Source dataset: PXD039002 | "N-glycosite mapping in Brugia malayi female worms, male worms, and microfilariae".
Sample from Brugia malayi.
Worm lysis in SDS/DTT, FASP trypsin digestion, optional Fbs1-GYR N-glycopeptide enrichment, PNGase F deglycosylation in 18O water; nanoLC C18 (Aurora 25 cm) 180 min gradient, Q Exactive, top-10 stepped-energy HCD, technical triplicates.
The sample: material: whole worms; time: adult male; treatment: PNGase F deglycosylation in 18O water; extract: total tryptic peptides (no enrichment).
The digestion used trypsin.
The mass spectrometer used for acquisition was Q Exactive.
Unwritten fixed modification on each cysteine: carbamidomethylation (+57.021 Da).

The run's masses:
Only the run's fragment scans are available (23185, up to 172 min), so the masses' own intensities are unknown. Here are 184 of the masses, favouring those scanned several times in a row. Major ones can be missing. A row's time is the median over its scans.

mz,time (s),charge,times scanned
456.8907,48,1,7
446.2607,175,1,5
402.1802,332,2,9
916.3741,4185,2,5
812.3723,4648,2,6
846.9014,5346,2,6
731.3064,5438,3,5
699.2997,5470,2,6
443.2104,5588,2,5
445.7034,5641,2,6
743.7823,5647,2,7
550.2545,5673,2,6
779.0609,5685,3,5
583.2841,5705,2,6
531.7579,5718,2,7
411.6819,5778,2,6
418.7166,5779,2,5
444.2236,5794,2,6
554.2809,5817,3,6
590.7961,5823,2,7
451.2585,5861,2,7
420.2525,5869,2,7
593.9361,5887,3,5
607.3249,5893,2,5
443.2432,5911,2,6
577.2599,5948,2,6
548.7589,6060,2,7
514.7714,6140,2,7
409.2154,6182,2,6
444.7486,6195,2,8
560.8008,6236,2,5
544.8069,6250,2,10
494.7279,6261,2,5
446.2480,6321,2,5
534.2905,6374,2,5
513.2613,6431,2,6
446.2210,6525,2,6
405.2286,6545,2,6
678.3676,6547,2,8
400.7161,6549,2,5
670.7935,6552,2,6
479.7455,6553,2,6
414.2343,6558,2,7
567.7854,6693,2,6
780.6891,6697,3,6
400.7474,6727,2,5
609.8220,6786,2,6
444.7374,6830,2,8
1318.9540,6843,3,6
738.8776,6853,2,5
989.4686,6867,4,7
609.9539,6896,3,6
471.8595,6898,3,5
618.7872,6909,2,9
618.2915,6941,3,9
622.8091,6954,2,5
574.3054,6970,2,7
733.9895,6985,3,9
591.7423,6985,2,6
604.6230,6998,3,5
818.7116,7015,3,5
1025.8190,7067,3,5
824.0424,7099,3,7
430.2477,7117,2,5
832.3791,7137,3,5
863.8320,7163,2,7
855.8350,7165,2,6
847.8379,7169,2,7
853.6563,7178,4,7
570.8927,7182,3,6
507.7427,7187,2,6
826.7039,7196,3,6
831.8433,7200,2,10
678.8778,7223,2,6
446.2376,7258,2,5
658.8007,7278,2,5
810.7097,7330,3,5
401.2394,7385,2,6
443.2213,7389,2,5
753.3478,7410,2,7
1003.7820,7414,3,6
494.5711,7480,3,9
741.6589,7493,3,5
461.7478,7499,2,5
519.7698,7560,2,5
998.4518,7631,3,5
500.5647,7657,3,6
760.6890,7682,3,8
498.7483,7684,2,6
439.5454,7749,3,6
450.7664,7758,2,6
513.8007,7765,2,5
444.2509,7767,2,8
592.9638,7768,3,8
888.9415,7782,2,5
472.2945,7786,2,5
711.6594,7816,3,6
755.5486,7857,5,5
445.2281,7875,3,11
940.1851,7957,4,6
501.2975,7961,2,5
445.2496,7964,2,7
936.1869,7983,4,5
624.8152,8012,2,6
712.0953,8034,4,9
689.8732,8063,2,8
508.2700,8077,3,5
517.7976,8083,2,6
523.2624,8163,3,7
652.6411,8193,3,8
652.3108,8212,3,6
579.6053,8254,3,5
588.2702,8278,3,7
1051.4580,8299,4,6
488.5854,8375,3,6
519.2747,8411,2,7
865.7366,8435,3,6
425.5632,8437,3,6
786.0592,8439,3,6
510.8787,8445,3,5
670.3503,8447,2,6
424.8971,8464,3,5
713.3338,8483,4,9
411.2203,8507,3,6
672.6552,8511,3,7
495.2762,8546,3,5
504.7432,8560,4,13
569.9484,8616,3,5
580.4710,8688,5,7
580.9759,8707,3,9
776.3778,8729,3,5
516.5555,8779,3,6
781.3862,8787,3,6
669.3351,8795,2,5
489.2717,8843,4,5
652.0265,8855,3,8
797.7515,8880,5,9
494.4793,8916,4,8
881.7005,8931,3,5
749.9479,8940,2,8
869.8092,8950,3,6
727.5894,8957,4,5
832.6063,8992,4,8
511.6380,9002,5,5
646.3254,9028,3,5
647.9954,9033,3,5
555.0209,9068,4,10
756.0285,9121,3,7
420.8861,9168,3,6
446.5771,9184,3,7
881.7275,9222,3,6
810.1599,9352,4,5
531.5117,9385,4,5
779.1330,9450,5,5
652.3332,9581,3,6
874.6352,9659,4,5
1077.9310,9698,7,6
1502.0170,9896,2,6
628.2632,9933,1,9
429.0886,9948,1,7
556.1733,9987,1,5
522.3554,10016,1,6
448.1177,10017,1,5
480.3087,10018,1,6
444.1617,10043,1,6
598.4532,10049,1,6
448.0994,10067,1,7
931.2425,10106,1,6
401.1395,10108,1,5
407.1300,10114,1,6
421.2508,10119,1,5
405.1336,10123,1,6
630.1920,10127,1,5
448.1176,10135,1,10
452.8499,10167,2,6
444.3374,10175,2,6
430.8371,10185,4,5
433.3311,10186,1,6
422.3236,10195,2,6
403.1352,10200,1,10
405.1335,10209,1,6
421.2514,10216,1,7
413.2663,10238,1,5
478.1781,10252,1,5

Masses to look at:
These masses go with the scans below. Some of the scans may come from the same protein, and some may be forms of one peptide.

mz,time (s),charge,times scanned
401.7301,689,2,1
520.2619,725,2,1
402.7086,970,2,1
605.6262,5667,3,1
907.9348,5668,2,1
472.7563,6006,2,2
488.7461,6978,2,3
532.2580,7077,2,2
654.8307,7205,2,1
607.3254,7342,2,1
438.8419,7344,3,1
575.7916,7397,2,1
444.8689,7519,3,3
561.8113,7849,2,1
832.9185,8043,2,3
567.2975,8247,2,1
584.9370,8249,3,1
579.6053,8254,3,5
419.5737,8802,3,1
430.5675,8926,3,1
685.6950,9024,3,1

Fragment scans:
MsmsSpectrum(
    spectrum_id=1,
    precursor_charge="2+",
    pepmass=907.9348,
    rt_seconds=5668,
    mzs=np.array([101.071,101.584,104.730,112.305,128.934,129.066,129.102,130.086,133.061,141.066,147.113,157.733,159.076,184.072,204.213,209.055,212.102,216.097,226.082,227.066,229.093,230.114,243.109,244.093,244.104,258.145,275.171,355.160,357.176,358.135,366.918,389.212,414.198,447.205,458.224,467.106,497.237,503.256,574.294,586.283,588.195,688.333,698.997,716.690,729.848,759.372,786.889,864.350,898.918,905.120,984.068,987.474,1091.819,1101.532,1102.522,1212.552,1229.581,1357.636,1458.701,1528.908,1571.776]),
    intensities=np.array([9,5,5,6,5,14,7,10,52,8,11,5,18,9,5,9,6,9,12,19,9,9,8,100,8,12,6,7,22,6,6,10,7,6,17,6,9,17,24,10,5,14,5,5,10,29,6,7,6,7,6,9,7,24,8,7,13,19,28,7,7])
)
Interpreted peaks:
m/z 147.11: y1
m/z 275.17: y2
m/z 389.21: y3
m/z 503.26: y4
m/z 574.29: y5
m/z 688.33: y6
m/z 759.37: y7
m/z 987.47: y9
m/z 1101.53: y10
m/z 1229.58: y11
m/z 1357.64: y13
m/z 1458.70: y14
m/z 729.85: y14²⁺
m/z 1571.78: y15
m/z 244.09: b2
m/z 357.18: b3
m/z 458.22: b4
m/z 586.28: b6
m/z 129.10: y1-H2O
m/z 130.09: y1-NH3
m/z 258.15: y2-NH3
m/z 1212.55: y11-NH3
m/z 226.08: b2-H2O
m/z 227.07: b2-NH3
m/z 497.24: b5-H2O
m/z 216.10: a2
m/z 898.92: p-H2O²⁺
m/z 129.07: int GA
m/z 141.07: int TG-H2O
m/z 159.08: int TG
m/z 212.10: int TGA-H2O
m/z 229.09: int NN
m/z 230.11: int TGA
m/z 243.11: int QN
m/z 358.14: int QND
m/z 414.20: int NDLA
m/z 101.07: Q immonium
Proposed sequence: DQITGAQNDLANANNQK (99%)

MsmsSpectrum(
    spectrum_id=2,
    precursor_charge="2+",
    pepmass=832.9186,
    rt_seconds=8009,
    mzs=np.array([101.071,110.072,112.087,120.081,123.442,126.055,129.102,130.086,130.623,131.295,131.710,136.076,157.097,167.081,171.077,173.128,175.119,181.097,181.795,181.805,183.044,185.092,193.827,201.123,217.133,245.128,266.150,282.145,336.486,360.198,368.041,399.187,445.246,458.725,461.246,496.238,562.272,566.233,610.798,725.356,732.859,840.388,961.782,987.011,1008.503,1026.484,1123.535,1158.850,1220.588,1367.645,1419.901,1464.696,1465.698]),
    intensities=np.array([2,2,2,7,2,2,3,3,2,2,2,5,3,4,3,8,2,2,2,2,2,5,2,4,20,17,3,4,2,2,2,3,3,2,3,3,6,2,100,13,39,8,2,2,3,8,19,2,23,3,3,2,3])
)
Interpreted peaks:
m/z 175.12: y1
m/z 360.20: y4
m/z 461.25: y5
m/z 725.36: y7
m/z 840.39: y8
m/z 1026.48: y10
m/z 1123.54: y11
m/z 562.27: y11²⁺
m/z 1220.59: y12
m/z 610.80: y12²⁺
m/z 1367.65: y13
m/z 732.86: y14²⁺
m/z 201.12: b2
m/z 445.25: b4
m/z 173.13: a2
m/z 157.10: int PS-CO
m/z 167.08: int PS-H2O
m/z 185.09: int PS
m/z 217.13: int PF-CO
m/z 245.13: int PF
m/z 282.15: int PPS
m/z 399.19: int PSVD
m/z 496.24: int PPSVD
m/z 112.09: R-NH3 immonium
m/z 120.08: F immonium
m/z 136.08: Y immonium
Proposed sequence: SIPFPPSVDYTTAGGR (99%)

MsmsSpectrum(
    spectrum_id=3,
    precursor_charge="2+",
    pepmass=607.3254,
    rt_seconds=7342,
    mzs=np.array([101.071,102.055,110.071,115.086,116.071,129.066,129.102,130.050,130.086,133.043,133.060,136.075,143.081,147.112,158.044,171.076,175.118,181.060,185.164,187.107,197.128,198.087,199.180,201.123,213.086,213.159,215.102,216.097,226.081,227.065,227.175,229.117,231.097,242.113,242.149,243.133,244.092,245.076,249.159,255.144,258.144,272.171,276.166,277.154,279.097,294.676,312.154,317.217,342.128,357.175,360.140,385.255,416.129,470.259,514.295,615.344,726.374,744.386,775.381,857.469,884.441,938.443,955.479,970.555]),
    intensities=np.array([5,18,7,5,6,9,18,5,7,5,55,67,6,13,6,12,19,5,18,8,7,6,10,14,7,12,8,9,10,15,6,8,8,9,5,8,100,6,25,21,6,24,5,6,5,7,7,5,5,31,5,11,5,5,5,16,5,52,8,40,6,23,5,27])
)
Interpreted peaks:
m/z 175.12: y1
m/z 272.17: y2
m/z 385.26: y3
m/z 514.30: y4
m/z 615.34: y5
m/z 744.39: y6
m/z 857.47: y7
m/z 970.56: y8
m/z 244.09: b2
m/z 357.18: b3
m/z 470.26: b4
m/z 255.14: y2-NH3
m/z 726.37: y6-H2O
m/z 226.08: b2-H2O
m/z 227.07: b2-NH3
m/z 216.10: a2
m/z 199.18: int LI-CO
m/z 213.09: int ET-H2O
m/z 227.18: int LI
m/z 231.10: int ET
m/z 242.15: int QL
m/z 243.13: int IE
m/z 342.13: int ETE-H2O
m/z 360.14: int ETE
m/z 101.07: Q immonium
m/z 102.06: E immonium
Proposed sequence: DQLIETEIPR (99%)

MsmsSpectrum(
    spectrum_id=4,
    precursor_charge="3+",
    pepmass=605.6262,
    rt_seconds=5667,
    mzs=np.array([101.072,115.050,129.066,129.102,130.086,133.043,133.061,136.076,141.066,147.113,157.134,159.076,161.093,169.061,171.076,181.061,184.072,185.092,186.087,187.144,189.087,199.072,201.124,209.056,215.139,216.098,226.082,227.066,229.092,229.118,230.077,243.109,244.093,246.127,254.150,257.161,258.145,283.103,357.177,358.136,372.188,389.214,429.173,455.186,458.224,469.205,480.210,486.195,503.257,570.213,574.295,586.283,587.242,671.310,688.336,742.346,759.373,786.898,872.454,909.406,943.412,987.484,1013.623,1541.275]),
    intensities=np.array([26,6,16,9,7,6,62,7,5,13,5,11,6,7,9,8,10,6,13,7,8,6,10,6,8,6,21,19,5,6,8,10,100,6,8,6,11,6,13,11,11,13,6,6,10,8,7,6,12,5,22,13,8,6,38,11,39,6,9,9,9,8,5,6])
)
The same neutral mass as scan 1, in a different charge state and at about the same time. The peaks in common include scan 1's b6, y1, y3, y4, y5, y6, y7 and y9.
Interpreted peaks:
m/z 147.11: y1
m/z 389.21: y3
m/z 503.26: y4
m/z 574.30: y5
m/z 688.34: y6
m/z 759.37: y7
m/z 872.45: y8
m/z 987.48: y9
m/z 244.09: b2
m/z 357.18: b3
m/z 458.22: b4
m/z 586.28: b6
m/z 943.41: b9
m/z 129.10: y1-H2O
m/z 130.09: y1-NH3
m/z 257.16: y2-H2O
m/z 258.15: y2-NH3
m/z 372.19: y3-NH3
m/z 671.31: y6-NH3
m/z 742.35: y7-NH3
m/z 226.08: b2-H2O
m/z 227.07: b2-NH3
m/z 216.10: a2
m/z 129.07: int GA
m/z 141.07: int TG-H2O
m/z 159.08: int TG
m/z 186.09: int AN
m/z 187.14: int IT-CO
m/z 201.12: int DL-CO
m/z 215.14: int IT
m/z 229.09: int NN
m/z 229.12: int DL
m/z 230.08: int ND
m/z 243.11: int QN
m/z 358.14: int QND
m/z 429.17: int AQND
m/z 101.07: Q immonium
Proposed sequence: DQITGAQNDLANANNQK (99%)

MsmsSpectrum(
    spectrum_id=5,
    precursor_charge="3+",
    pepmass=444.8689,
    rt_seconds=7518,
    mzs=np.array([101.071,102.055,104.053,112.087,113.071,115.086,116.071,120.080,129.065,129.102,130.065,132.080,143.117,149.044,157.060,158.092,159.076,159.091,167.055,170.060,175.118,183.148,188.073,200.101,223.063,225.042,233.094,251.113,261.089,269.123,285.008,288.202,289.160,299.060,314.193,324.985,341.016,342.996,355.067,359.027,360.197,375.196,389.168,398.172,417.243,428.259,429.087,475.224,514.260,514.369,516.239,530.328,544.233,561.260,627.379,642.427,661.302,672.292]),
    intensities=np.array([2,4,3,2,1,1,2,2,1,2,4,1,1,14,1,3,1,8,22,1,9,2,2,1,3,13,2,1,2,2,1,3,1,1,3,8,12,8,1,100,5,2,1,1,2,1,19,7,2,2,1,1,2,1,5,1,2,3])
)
Interpreted peaks:
m/z 175.12: y1
m/z 289.16: y2
m/z 360.20: y3
m/z 475.22: y4
m/z 661.30: y5
m/z 544.23: b4
m/z 672.29: b5
m/z 158.09: y1-NH3
m/z 269.12: b2-NH3
m/z 102.06: a1
m/z 516.24: a4
m/z 101.07: Q immonium
m/z 112.09: R-NH3 immonium
m/z 159.09: W immonium
Proposed sequence: EREEQWDANR (99%)

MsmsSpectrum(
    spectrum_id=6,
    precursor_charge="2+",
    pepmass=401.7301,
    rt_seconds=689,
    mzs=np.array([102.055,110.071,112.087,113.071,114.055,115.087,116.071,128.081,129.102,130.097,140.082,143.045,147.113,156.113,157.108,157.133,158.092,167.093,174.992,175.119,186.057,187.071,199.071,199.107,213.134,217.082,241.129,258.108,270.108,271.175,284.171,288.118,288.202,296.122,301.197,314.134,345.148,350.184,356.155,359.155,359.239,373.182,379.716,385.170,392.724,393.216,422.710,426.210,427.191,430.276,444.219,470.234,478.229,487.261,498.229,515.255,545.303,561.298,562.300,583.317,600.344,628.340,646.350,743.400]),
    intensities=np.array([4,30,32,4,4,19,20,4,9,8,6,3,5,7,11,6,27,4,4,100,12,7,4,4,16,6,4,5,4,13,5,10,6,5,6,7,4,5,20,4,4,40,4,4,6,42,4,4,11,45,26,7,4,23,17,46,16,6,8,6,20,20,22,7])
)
Interpreted peaks:
m/z 175.12: y1
m/z 288.20: y2
m/z 359.24: y3
m/z 430.28: y4
m/z 545.30: y5
m/z 646.35: y6
m/z 373.18: b3
m/z 444.22: b4
m/z 515.26: b5
m/z 628.34: b6
m/z 157.11: y1-H2O
m/z 158.09: y1-NH3
m/z 271.18: y2-NH3
m/z 241.13: b2-NH3
m/z 356.16: b3-NH3
m/z 426.21: b4-H2O
m/z 427.19: b4-NH3
m/z 498.23: b5-NH3
m/z 487.26: a5
m/z 600.34: a6
m/z 392.72: p-H2O²⁺
m/z 393.22: p-NH3²⁺
m/z 187.07: int DA
m/z 199.07: int TD-H2O
m/z 217.08: int TD
m/z 258.11: int DAA
m/z 270.11: int TDA-H2O
m/z 288.12: int TDA
m/z 359.16: int TDAA
m/z 112.09: R-NH3 immonium
Proposed sequence: RTDAAIR (99%)

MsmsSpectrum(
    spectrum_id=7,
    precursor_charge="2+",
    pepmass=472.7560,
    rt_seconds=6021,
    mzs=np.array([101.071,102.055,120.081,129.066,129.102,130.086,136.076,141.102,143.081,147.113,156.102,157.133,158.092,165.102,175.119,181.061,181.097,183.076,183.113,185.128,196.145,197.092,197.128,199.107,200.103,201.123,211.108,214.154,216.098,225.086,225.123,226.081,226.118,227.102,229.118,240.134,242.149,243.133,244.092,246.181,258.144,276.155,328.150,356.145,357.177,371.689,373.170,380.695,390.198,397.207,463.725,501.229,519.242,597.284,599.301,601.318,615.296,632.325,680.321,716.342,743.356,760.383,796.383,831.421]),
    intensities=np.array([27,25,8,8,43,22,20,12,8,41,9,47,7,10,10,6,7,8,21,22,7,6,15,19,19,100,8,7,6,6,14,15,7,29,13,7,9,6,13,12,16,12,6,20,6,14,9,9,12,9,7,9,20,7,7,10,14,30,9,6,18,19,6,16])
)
Interpreted peaks:
m/z 147.11: y1
m/z 276.16: y2
m/z 390.20: y3
m/z 519.24: y4
m/z 632.33: y5
m/z 760.38: y6
m/z 380.70: y6²⁺
m/z 831.42: y7
m/z 185.13: b2
m/z 129.10: y1-H2O
m/z 130.09: y1-NH3
m/z 258.14: y2-H2O
m/z 373.17: y3-NH3
m/z 501.23: y4-H2O
m/z 615.30: y5-NH3
m/z 743.36: y6-NH3
m/z 371.69: y6-H2O²⁺
m/z 157.13: a2
m/z 357.18: int LEN
m/z 101.07: Q immonium
m/z 102.06: E immonium
Proposed sequence: LAQLENEK (99%)

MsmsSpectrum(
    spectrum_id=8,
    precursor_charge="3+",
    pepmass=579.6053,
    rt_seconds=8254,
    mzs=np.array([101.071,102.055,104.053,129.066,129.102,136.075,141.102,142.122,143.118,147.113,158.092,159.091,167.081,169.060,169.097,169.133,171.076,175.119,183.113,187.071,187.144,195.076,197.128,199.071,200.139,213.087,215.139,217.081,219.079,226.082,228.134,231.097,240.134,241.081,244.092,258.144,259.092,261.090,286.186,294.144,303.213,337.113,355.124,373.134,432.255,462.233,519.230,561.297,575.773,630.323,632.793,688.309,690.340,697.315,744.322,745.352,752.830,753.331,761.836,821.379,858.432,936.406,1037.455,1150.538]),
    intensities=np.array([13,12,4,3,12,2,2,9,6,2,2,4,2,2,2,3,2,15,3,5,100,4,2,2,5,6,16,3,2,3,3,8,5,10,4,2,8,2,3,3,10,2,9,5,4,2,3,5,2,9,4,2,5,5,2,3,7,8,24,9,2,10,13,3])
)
Interpreted peaks:
m/z 175.12: y1
m/z 303.21: y2
m/z 432.26: y3
m/z 561.30: y4
m/z 690.34: y5
m/z 821.38: y6
m/z 936.41: y7
m/z 1037.46: y8
m/z 519.23: y8²⁺
m/z 1150.54: y9
m/z 575.77: y9²⁺
m/z 632.79: y10²⁺
m/z 697.32: y11²⁺
m/z 761.84: y12²⁺
m/z 215.14: b2
m/z 158.09: y1-NH3
m/z 286.19: y2-NH3
m/z 688.31: y11-H2O²⁺
m/z 752.83: y12-H2O²⁺
m/z 197.13: b2-H2O
m/z 187.14: a2
m/z 199.07: int TD-H2O
m/z 200.14: int NL-CO
m/z 217.08: int TD
m/z 226.08: int EN-H2O
m/z 228.13: int NL
m/z 231.10: int EE-CO
m/z 240.13: int EK-H2O
m/z 241.08: int EE-H2O
m/z 244.09: int EN
m/z 258.14: int EK
m/z 259.09: int EE
m/z 261.09: int ME
m/z 355.12: int EEN-H2O
m/z 373.13: int EEN
m/z 102.06: E immonium
m/z 104.05: M immonium
m/z 753.33: y12-H2O²⁺ 13C
Proposed sequence: TIEENLTDMEEEKR (99%)

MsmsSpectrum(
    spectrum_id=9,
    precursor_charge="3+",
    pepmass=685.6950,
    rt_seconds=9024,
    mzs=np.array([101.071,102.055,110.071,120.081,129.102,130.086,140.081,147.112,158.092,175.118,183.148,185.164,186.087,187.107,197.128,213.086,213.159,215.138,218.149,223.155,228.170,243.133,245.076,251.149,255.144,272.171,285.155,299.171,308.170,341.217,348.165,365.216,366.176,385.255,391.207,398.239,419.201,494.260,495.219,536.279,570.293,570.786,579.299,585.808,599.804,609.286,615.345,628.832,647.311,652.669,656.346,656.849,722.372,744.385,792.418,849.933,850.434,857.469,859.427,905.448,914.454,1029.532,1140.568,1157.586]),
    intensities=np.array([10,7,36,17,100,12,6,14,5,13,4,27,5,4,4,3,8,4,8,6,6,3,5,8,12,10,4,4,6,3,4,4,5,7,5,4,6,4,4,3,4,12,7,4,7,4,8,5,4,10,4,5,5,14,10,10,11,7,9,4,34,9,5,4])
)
Relative to scan 3, the neutral mass is about 841.43 Da heavier. The peaks in common include scan 3's y1, y2, y3, y5, y6 and y7.
Interpreted peaks:
m/z 175.12: y1
m/z 272.17: y2
m/z 385.26: y3
m/z 615.35: y5
m/z 744.39: y6
m/z 857.47: y7
m/z 792.42: y13²⁺
m/z 849.93: y14²⁺
m/z 914.45: y15²⁺
m/z 652.67: y16³⁺
m/z 228.17: b2
m/z 599.80: b10²⁺
m/z 656.35: b11²⁺
m/z 158.09: y1-NH3
m/z 255.14: y2-NH3
m/z 299.17: y5-H2O²⁺
m/z 905.45: y15-H2O²⁺
m/z 101.07: Q immonium
m/z 102.06: E immonium
m/z 656.85: b11²⁺ 13C
m/z 850.43: y14²⁺ 13C
Proposed sequence: VKEDVDRDQLIETEIPR (99%)
Probably mixed in: IVQGLHLDEFAK (2+), giving y1 147.11, b2 213.16, y2 218.15, b3 341.22, y3 365.22, b4 398.24, y4 494.26, y5 609.29, y6 722.37, y7 859.43, y9 1029.53, y10 1157.59

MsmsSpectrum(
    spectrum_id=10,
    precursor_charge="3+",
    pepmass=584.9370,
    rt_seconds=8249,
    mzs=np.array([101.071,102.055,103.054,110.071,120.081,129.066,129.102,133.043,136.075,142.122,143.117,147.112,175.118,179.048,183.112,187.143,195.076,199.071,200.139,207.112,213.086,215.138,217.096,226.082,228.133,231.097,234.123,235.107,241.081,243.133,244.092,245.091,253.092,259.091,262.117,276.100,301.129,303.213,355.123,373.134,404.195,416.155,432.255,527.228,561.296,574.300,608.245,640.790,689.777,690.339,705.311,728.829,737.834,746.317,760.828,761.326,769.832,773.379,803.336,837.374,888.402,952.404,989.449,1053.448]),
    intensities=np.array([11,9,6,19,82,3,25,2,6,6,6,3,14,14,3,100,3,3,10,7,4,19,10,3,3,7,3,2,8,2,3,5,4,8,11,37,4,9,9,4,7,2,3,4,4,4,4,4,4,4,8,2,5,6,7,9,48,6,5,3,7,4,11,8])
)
Compared with scan 8, this peptide measures about 16.00 Da heavier. The peaks in common include that scan's b2, y1, y2, y3, y4 and y5. Moved by the same mass, divided by the ion's charge: scan 8's y6 to 837.37, y7 to 952.40, y8 to 1053.45, y8²⁺ to 527.23, y10²⁺ to 640.79.
Interpreted peaks:
m/z 175.12: y1
m/z 303.21: y2
m/z 432.26: y3
m/z 561.30: y4
m/z 690.34: y5
m/z 837.37: y6
m/z 952.40: y7
m/z 1053.45: y8
m/z 527.23: y8²⁺
m/z 640.79: y10²⁺
m/z 705.31: y11²⁺
m/z 769.83: y12²⁺
m/z 215.14: b2
m/z 773.38: y6-CH4SO
m/z 888.40: y7-CH4SO
m/z 989.45: y8-CH4SO
m/z 737.83: y12-CH4SO²⁺
m/z 760.83: y12-H2O²⁺
m/z 761.33: y12-NH3²⁺
m/z 187.14: a2
m/z 355.12: int EEN-H2O
m/z 373.13: int EEN
m/z 102.06: E immonium
Proposed sequence: TIEENLTDM[Oxidation]EEEKR (99%)

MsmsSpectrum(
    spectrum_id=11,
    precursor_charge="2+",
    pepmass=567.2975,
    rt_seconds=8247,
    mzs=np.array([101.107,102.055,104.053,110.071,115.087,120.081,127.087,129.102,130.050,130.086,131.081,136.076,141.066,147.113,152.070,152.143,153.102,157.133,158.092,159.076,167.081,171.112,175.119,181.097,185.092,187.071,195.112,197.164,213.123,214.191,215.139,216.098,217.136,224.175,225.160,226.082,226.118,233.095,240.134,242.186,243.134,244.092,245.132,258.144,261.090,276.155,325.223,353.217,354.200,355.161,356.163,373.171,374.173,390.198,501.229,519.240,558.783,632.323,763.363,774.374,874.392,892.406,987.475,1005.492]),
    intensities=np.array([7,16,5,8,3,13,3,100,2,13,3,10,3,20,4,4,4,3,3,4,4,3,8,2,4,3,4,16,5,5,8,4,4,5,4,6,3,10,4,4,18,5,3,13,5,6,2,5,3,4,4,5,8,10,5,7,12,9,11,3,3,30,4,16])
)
Interpreted peaks:
m/z 147.11: y1
m/z 276.16: y2
m/z 390.20: y3
m/z 519.24: y4
m/z 632.32: y5
m/z 763.36: y6
m/z 892.41: y7
m/z 1005.49: y8
m/z 242.19: b2
m/z 987.48: b8
m/z 129.10: y1-H2O
m/z 130.09: y1-NH3
m/z 258.14: y2-H2O
m/z 373.17: y3-NH3
m/z 501.23: y4-H2O
m/z 874.39: y7-H2O
m/z 224.18: b2-H2O
m/z 225.16: b2-NH3
m/z 353.22: b3-H2O
m/z 354.20: b3-NH3
m/z 101.11: a1
m/z 214.19: a2
m/z 558.78: p-NH3²⁺
m/z 356.16: int IEM-H2O
m/z 374.17: int IEM
m/z 102.06: E immonium
m/z 104.05: M immonium
Proposed sequence: KIEMLENEK (99%)

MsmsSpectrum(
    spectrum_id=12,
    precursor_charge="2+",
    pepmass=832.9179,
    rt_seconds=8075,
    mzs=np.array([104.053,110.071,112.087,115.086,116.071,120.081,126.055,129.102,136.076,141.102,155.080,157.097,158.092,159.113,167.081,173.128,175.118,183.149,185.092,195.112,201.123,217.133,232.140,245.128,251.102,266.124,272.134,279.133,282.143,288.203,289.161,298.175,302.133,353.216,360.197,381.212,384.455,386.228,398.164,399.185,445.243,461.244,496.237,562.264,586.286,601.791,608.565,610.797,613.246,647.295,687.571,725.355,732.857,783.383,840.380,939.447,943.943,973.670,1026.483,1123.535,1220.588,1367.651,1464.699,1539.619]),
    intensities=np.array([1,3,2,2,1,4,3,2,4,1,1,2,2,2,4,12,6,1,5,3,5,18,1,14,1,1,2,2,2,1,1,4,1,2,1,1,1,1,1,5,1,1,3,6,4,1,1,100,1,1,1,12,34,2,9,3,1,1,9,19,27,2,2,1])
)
The same precursor as scan 2. The peaks in common include that scan's y8, y10, y11, y11²⁺, y12, y12²⁺, y13 and y14²⁺.
Interpreted peaks:
m/z 175.12: y1
m/z 232.14: y2
m/z 289.16: y3
m/z 360.20: y4
m/z 461.24: y5
m/z 725.36: y7
m/z 840.38: y8
m/z 939.45: y9
m/z 1026.48: y10
m/z 1123.54: y11
m/z 562.26: y11²⁺
m/z 1220.59: y12
m/z 610.80: y12²⁺
m/z 1367.65: y13
m/z 1464.70: y14
m/z 732.86: y14²⁺
m/z 201.12: b2
m/z 298.18: b3
m/z 445.24: b4
m/z 158.09: y1-NH3
m/z 272.13: y3-NH3
m/z 601.79: y12-H2O²⁺
m/z 173.13: a2
m/z 157.10: int PS-CO
m/z 167.08: int PS-H2O
m/z 185.09: int PS
m/z 195.11: int PP
m/z 217.13: int PF-CO
m/z 245.13: int PF
m/z 282.14: int PPS
m/z 302.13: int SVD
m/z 381.21: int PPSV
m/z 399.19: int PSVD
m/z 496.24: int PPSVD
m/z 112.09: R-NH3 immonium
m/z 120.08: F immonium
m/z 136.08: Y immonium
Proposed sequence: SIPFPPSVDYTTAGGR (99%)

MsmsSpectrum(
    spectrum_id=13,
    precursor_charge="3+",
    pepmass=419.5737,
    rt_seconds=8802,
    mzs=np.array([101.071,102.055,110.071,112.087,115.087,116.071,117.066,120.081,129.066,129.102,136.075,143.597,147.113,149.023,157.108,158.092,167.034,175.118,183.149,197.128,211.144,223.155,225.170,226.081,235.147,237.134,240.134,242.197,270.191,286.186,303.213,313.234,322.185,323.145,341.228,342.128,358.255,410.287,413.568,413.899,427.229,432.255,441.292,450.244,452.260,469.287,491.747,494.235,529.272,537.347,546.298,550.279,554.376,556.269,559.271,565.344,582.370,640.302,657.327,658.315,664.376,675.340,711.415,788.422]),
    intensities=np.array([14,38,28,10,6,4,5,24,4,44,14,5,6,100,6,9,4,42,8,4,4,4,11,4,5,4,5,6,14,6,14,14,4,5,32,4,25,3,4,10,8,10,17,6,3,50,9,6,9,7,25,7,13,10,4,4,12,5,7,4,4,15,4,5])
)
Interpreted peaks:
m/z 175.12: y1
m/z 303.21: y2
m/z 432.26: y3
m/z 546.30: y4
m/z 675.34: y5
m/z 788.42: y6
m/z 270.19: b2
m/z 341.23: b3
m/z 469.29: b4
m/z 235.15: b4²⁺
m/z 582.37: b5
m/z 711.42: b6
m/z 157.11: y1-H2O
m/z 158.09: y1-NH3
m/z 286.19: y2-NH3
m/z 143.60: y2-NH3²⁺
m/z 529.27: y4-NH3
m/z 657.33: y5-H2O
m/z 658.32: y5-NH3
m/z 452.26: b4-NH3
m/z 565.34: b5-NH3
m/z 242.20: a2
m/z 313.23: a3
m/z 441.29: a4
m/z 554.38: a5
m/z 413.57: p-H2O³⁺
m/z 413.90: p-NH3³⁺
m/z 101.07: Q immonium
m/z 102.06: E immonium
m/z 112.09: R-NH3 immonium
Proposed sequence: RLAQLENEKR (99%)

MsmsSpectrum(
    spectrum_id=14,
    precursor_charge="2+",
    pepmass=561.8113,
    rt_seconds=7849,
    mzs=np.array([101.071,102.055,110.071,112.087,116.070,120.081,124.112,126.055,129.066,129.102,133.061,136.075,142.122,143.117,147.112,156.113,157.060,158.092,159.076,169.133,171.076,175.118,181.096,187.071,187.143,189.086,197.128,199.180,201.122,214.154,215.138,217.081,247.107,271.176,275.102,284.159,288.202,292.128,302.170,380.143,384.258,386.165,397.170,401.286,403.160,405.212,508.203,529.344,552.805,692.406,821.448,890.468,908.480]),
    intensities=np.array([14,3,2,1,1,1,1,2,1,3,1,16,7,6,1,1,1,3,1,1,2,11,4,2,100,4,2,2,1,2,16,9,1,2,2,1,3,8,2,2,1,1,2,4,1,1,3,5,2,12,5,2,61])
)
Interpreted peaks:
m/z 175.12: y1
m/z 288.20: y2
m/z 401.29: y3
m/z 529.34: y4
m/z 692.41: y5
m/z 821.45: y6
m/z 908.48: y7
m/z 215.14: b2
m/z 302.17: b3
m/z 158.09: y1-NH3
m/z 271.18: y2-NH3
m/z 384.26: y3-NH3
m/z 890.47: y7-H2O
m/z 197.13: b2-H2O
m/z 284.16: b3-H2O
m/z 187.14: a2
m/z 552.81: p-H2O²⁺
m/z 189.09: int SE-CO
m/z 201.12: int IS
m/z 217.08: int SE
m/z 292.13: int YQ
m/z 380.14: int SEY
m/z 405.21: int YQI
m/z 508.20: int SEYQ
m/z 101.07: Q immonium
m/z 102.06: E immonium
m/z 112.09: R-NH3 immonium
m/z 136.08: Y immonium
Proposed sequence: TISEYQILR (99%)

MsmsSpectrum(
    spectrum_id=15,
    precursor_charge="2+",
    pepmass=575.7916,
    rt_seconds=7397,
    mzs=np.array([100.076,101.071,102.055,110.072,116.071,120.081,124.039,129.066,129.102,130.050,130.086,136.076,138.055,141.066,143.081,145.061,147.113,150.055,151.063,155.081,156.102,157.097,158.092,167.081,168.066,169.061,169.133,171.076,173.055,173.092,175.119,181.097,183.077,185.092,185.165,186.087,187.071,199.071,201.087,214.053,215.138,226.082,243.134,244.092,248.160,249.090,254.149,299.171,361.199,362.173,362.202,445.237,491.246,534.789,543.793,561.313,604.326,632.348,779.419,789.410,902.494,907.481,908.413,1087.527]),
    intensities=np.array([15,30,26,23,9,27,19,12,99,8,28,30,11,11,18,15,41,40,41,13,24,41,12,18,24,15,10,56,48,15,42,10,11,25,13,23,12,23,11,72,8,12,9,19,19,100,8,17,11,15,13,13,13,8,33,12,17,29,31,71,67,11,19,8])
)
Interpreted peaks:
m/z 147.11: y1
m/z 248.16: y2
m/z 362.20: y3
m/z 491.25: y4
m/z 604.33: y5
m/z 789.41: y7
m/z 902.49: y8
m/z 249.09: b2
m/z 362.17: b3
m/z 129.10: y1-H2O
m/z 130.09: y1-NH3
m/z 185.09: b2-CH4SO
m/z 543.79: p-CH4SO²⁺
m/z 299.17: int IGQ
m/z 101.07: Q immonium
m/z 102.06: E immonium
Proposed sequence: TM[Oxidation]IGQLENTK (99%)

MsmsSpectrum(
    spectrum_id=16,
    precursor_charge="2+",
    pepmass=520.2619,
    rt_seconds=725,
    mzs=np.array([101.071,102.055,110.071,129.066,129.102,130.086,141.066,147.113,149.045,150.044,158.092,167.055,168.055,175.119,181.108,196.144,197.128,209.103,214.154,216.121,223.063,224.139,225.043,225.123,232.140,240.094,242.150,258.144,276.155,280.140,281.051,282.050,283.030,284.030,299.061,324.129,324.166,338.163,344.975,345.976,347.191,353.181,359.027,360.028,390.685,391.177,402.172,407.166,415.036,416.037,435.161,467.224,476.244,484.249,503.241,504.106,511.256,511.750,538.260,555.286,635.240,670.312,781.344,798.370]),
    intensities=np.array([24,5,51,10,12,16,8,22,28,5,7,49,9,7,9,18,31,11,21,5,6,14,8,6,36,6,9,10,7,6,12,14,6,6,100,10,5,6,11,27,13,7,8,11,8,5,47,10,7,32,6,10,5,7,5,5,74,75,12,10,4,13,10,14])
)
Interpreted peaks:
m/z 147.11: y1
m/z 276.16: y2
m/z 347.19: y3
m/z 484.25: y4
m/z 555.29: y5
m/z 670.31: y6
m/z 798.37: y7
m/z 242.15: b2
m/z 129.10: y1-H2O
m/z 130.09: y1-NH3
m/z 258.14: y2-H2O
m/z 781.34: y7-NH3
m/z 390.69: y7-H2O²⁺
m/z 391.18: y7-NH3²⁺
m/z 224.14: b2-H2O
m/z 225.12: b2-NH3
m/z 353.18: b3-NH3
m/z 467.22: b4-H2O
m/z 538.26: b5-H2O
m/z 338.16: b6-H2O²⁺
m/z 101.07: a1
m/z 214.15: a2
m/z 511.26: p-H2O²⁺
m/z 511.75: p-NH3²⁺
m/z 181.11: int AH-CO
m/z 209.10: int AH
m/z 280.14: int AHA
m/z 324.13: int DAH
m/z 102.06: E immonium
m/z 110.07: H immonium
Proposed sequence: QLQDAHAEK (99%)

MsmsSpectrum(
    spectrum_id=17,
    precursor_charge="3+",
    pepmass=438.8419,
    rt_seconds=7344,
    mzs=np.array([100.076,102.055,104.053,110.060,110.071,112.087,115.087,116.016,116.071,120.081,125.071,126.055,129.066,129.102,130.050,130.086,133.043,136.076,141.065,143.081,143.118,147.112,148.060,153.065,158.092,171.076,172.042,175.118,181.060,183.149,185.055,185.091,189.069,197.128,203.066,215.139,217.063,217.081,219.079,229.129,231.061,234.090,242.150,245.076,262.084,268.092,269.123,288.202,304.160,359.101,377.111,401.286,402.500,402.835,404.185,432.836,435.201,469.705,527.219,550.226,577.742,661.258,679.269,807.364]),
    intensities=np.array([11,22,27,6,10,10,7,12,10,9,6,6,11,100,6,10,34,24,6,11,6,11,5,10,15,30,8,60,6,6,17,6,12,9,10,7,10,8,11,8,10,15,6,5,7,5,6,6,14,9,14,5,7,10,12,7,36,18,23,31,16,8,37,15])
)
Interpreted peaks:
m/z 175.12: y1
m/z 304.16: y2
m/z 435.20: y3
m/z 550.23: y4
m/z 679.27: y5
m/z 807.36: y6
m/z 404.19: y6²⁺
m/z 469.71: y7²⁺
m/z 527.22: y8²⁺
m/z 577.74: y9²⁺
m/z 262.08: b2
m/z 377.11: b3
m/z 158.09: y1-NH3
m/z 661.26: y5-H2O
m/z 359.10: b3-H2O
m/z 133.04: a1
m/z 234.09: a2
m/z 432.84: p-H2O³⁺
m/z 217.08: int TD
m/z 245.08: int ED
m/z 102.06: E immonium
m/z 104.05: M immonium
m/z 112.09: R-NH3 immonium
Proposed sequence: CTDMKEDMER (99%)

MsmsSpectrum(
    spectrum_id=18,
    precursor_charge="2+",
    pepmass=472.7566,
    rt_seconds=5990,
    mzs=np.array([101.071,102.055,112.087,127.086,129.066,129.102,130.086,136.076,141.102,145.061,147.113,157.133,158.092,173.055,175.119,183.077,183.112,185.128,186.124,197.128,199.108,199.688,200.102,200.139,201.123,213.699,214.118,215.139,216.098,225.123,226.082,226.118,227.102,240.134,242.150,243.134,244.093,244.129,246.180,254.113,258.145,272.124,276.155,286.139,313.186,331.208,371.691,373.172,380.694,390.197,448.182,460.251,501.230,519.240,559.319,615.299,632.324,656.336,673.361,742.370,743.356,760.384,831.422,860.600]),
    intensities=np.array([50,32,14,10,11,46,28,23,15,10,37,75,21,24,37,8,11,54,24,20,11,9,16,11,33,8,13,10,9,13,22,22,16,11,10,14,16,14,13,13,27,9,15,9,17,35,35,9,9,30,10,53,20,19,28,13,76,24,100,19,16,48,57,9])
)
The same precursor as scan 7. Recurring here: that scan's y1, y2, y3, y4, y5, y6, y6²⁺ and y7.
Interpreted peaks:
m/z 147.11: y1
m/z 276.16: y2
m/z 390.20: y3
m/z 519.24: y4
m/z 632.32: y5
m/z 760.38: y6
m/z 380.69: y6²⁺
m/z 831.42: y7
m/z 185.13: b2
m/z 313.19: b3
m/z 129.10: y1-H2O
m/z 130.09: y1-NH3
m/z 258.15: y2-H2O
m/z 373.17: y3-NH3
m/z 501.23: y4-H2O
m/z 615.30: y5-NH3
m/z 742.37: y6-H2O
m/z 743.36: y6-NH3
m/z 371.69: y6-H2O²⁺
m/z 157.13: a2
m/z 101.07: Q immonium
m/z 102.06: E immonium
Proposed sequence: LAQLENEK (99%)

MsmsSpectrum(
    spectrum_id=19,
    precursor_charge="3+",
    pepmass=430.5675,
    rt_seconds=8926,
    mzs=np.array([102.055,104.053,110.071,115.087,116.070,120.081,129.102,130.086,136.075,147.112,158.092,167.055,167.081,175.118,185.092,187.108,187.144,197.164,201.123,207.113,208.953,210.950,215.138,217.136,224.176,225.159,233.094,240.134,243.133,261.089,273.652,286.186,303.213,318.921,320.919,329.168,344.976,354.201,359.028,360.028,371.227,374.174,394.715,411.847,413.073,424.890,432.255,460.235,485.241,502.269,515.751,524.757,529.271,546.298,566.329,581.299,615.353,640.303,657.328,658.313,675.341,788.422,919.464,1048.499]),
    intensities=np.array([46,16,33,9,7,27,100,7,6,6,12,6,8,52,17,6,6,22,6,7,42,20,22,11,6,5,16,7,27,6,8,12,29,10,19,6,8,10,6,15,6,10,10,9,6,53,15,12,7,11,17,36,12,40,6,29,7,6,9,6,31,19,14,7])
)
Relative to scan 11, the neutral mass is about 156.10 Da heavier. Shifted by that mass: that scan's y1 to 303.21 (y2 here), y2 to 432.26 (y3 here), y3 to 546.30 (y4 here), y4 to 675.34 (y5 here), y5 to 788.42 (y6 here).
Interpreted peaks:
m/z 175.12: y1
m/z 303.21: y2
m/z 432.26: y3
m/z 546.30: y4
m/z 273.65: y4²⁺
m/z 675.34: y5
m/z 788.42: y6
m/z 394.72: y6²⁺
m/z 919.46: y7
m/z 460.24: y7²⁺
m/z 1048.50: y8
m/z 524.76: y8²⁺
m/z 581.30: y9²⁺
m/z 371.23: b3
m/z 502.27: b4
m/z 615.35: b5
m/z 158.09: y1-NH3
m/z 286.19: y2-NH3
m/z 529.27: y4-NH3
m/z 657.33: y5-H2O
m/z 658.31: y5-NH3
m/z 329.17: y5-H2O²⁺
m/z 515.75: y8-H2O²⁺
m/z 224.18: b2-H2O
m/z 225.16: b2-NH3
m/z 354.20: b3-NH3
m/z 485.24: b4-NH3
m/z 424.89: p-NH3³⁺
m/z 215.14: int IE-CO
m/z 233.09: int EM-CO
m/z 243.13: int IE
m/z 261.09: int EM
m/z 374.17: int IEM
m/z 102.06: E immonium
m/z 104.05: M immonium
Proposed sequence: KIEMLENEKR (99%)

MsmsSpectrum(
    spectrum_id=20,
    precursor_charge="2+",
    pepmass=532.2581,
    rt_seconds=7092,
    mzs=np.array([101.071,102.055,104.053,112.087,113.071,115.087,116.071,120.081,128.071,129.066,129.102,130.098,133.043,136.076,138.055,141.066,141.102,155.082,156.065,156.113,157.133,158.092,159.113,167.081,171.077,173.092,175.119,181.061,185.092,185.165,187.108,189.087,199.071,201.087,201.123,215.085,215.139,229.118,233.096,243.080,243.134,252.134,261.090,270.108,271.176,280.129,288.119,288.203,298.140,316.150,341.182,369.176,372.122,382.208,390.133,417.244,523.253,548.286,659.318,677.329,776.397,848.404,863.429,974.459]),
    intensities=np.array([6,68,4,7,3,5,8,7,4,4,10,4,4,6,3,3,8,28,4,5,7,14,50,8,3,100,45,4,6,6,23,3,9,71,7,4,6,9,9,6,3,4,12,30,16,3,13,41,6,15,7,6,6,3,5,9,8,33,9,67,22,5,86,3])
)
Interpreted peaks:
m/z 175.12: y1
m/z 288.20: y2
m/z 417.24: y3
m/z 548.29: y4
m/z 677.33: y5
m/z 776.40: y6
m/z 863.43: y7
m/z 201.09: b2
m/z 288.12: b3
m/z 158.09: y1-NH3
m/z 271.18: y2-NH3
m/z 659.32: y5-H2O
m/z 974.46: y8-H2O
m/z 270.11: b3-H2O
m/z 369.18: b4-H2O
m/z 173.09: a2
m/z 523.25: p-H2O²⁺
m/z 159.11: int SV-CO
m/z 187.11: int SV
m/z 201.12: int VE-CO
m/z 215.14: int EL-CO
m/z 229.12: int VE
m/z 233.10: int EM-CO
m/z 243.08: int EM-H2O
m/z 243.13: int EL
m/z 261.09: int EM
m/z 298.14: int ESV-H2O
m/z 316.15: int ESV
m/z 372.12: int EME-H2O
m/z 390.13: int EME
m/z 102.06: E immonium
m/z 104.05: M immonium
m/z 112.09: R-NH3 immonium
Proposed sequence: AESVEMELR (99%)

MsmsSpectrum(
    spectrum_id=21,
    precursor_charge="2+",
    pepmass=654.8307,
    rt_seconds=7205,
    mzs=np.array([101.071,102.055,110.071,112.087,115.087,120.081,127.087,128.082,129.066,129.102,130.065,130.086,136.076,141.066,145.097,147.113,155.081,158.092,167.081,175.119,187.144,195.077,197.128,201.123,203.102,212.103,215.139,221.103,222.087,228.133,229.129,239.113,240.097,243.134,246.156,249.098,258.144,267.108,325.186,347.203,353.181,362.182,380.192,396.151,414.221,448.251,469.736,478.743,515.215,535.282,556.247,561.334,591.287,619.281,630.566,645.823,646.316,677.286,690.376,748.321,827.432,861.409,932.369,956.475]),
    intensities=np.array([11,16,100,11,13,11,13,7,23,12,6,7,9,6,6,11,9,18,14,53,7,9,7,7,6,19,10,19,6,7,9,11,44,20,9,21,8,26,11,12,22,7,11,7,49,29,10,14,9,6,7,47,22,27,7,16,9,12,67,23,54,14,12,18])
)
Interpreted peaks:
m/z 175.12: y1
m/z 246.16: y2
m/z 347.20: y3
m/z 448.25: y4
m/z 561.33: y5
m/z 690.38: y6
m/z 827.43: y7
m/z 414.22: y7²⁺
m/z 956.48: y8
m/z 478.74: y8²⁺
m/z 535.28: y9²⁺
m/z 240.10: b2
m/z 353.18: b3
m/z 619.28: b5
m/z 748.32: b6
m/z 861.41: b7
m/z 158.09: y1-NH3
m/z 229.13: y2-NH3
m/z 469.74: y8-H2O²⁺
m/z 222.09: b2-H2O
m/z 212.10: a2
m/z 325.19: a3
m/z 591.29: a5
m/z 645.82: p-H2O²⁺
m/z 646.32: p-NH3²⁺
m/z 187.14: int LT-CO
m/z 197.13: int LT-H2O
m/z 203.10: int TT
m/z 215.14: int LT
m/z 239.11: int EH-CO
m/z 243.13: int LE
m/z 249.10: int EH-H2O
m/z 267.11: int EH
m/z 362.18: int LEH-H2O
m/z 380.19: int LEH
m/z 396.15: int EHE
m/z 101.07: Q immonium
m/z 102.06: E immonium
m/z 110.07: H immonium
m/z 112.09: R-NH3 immonium
Proposed sequence: [Gln->pyro-Glu]-QQLEHELTTAR (99%)

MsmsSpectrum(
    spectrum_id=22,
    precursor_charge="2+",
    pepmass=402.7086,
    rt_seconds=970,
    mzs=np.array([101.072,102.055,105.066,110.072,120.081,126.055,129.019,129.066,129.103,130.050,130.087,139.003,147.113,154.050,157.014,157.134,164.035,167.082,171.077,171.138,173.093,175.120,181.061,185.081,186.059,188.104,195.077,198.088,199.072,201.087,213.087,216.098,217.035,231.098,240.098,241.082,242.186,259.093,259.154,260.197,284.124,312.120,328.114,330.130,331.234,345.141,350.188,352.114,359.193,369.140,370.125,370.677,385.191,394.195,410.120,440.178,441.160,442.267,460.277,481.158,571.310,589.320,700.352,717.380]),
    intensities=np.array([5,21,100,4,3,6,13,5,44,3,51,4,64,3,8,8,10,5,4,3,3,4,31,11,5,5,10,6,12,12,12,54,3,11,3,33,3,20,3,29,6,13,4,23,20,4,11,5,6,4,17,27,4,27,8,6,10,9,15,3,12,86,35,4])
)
Interpreted peaks:
m/z 147.11: y1
m/z 260.20: y2
m/z 331.23: y3
m/z 460.28: y4
m/z 589.32: y5
m/z 717.38: y6
m/z 359.19: y6²⁺
m/z 216.10: b2
m/z 345.14: b3
m/z 129.10: y1-H2O
m/z 130.09: y1-NH3
m/z 242.19: y2-H2O
m/z 442.27: y4-H2O
m/z 571.31: y5-H2O
m/z 700.35: y6-NH3
m/z 350.19: y6-H2O²⁺
m/z 198.09: b2-H2O
m/z 199.07: b2-NH3
m/z 328.11: b3-NH3
m/z 188.10: a2
m/z 394.20: p-NH3²⁺
m/z 173.09: int EA-CO
m/z 201.09: int EA
m/z 231.10: int EE-CO
m/z 241.08: int EE-H2O
m/z 259.09: int EE
m/z 312.12: int EEA-H2O
m/z 330.13: int EEA
m/z 101.07: Q immonium
m/z 102.06: E immonium
Proposed sequence: SQEEALK (99%)

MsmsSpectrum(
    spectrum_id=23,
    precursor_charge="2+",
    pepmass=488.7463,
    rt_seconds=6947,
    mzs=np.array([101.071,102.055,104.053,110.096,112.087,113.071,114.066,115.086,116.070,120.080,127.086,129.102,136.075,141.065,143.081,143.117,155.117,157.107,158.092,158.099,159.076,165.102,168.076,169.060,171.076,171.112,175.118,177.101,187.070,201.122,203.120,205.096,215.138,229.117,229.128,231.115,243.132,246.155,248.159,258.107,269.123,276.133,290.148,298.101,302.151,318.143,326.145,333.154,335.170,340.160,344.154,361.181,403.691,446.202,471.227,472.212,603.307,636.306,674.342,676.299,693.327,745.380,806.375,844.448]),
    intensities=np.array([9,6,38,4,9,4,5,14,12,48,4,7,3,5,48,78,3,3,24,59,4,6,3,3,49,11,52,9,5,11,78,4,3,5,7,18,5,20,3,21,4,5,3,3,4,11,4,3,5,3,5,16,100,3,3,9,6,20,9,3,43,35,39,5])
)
Interpreted peaks:
m/z 175.12: y1
m/z 246.16: y2
m/z 603.31: y5
m/z 674.34: y6
m/z 745.38: y7
m/z 844.45: y8
m/z 231.12: b2
m/z 302.15: b3
m/z 157.11: y1-H2O
m/z 158.09: y1-NH3
m/z 229.13: y2-NH3
m/z 203.12: a2
m/z 258.11: int AAD
m/z 102.06: E immonium
m/z 104.05: M immonium
m/z 112.09: R-NH3 immonium
Proposed sequence: MVAADLEAR with an M+1 precursor (90%)

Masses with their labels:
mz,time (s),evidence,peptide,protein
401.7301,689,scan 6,RTDAAIR,Bma-lfi-1.2
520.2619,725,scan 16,QLQDAHAEK,Bma-lfi-1.2
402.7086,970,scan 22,SQEEALK,Bma-lfi-1.2
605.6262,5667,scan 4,DQITGAQNDLANANNQK,Bma-lfi-1.2
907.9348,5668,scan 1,DQITGAQNDLANANNQK,Bma-lfi-1.2
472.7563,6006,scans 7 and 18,LAQLENEK,Bma-lfi-1.2
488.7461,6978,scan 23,MVAADLEAR with an M+1 precursor,Bma-lfi-1.2
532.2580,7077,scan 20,AESVEMELR,Bma-lfi-1.2
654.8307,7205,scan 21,[Gln->pyro-Glu]-QQLEHELTTAR,Bma-lfi-1.2
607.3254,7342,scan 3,DQLIETEIPR,Bma-lfi-1.2
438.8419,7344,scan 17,CTDMKEDMER,Bma-lfi-1.2
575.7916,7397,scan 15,TM[Oxidation]IGQLENTK,Bma-lfi-1.2
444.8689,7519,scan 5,EREEQWDANR,Bma-lfi-1.2
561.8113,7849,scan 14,TISEYQILR,Bma-lfi-1.2
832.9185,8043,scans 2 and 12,SIPFPPSVDYTTAGGR,Bma-lfi-1.2
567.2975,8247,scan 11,KIEMLENEK,Bma-lfi-1.2
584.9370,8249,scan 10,TIEENLTDM[Oxidation]EEEKR,Bma-lfi-1.2
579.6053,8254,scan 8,TIEENLTDMEEEKR,Bma-lfi-1.2
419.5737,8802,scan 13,RLAQLENEKR,Bma-lfi-1.2
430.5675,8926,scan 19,KIEMLENEKR,Bma-lfi-1.2
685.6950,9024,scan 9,VKEDVDRDQLIETEIPR,Bma-lfi-1.2

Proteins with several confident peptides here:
- Scans 1, 2, 3, 4, 5, 6, 7, 8, 9, 10, 11, 12, 13, 14, 15, 16, 17, 18, 19, 20, 21, 22 and 23: 19 peptides of Major antigen (Bma-lfi-1.2, A0A4E9EQ38). These scans cover residues 1493-1525, 1589-1602, 1617-1623, 1636-1644, 1676-1685, 1734-1743, 1751-1759, 1768-1804, 1827-1835, 1883-1902 and 1911-1927 of its 2163 residues.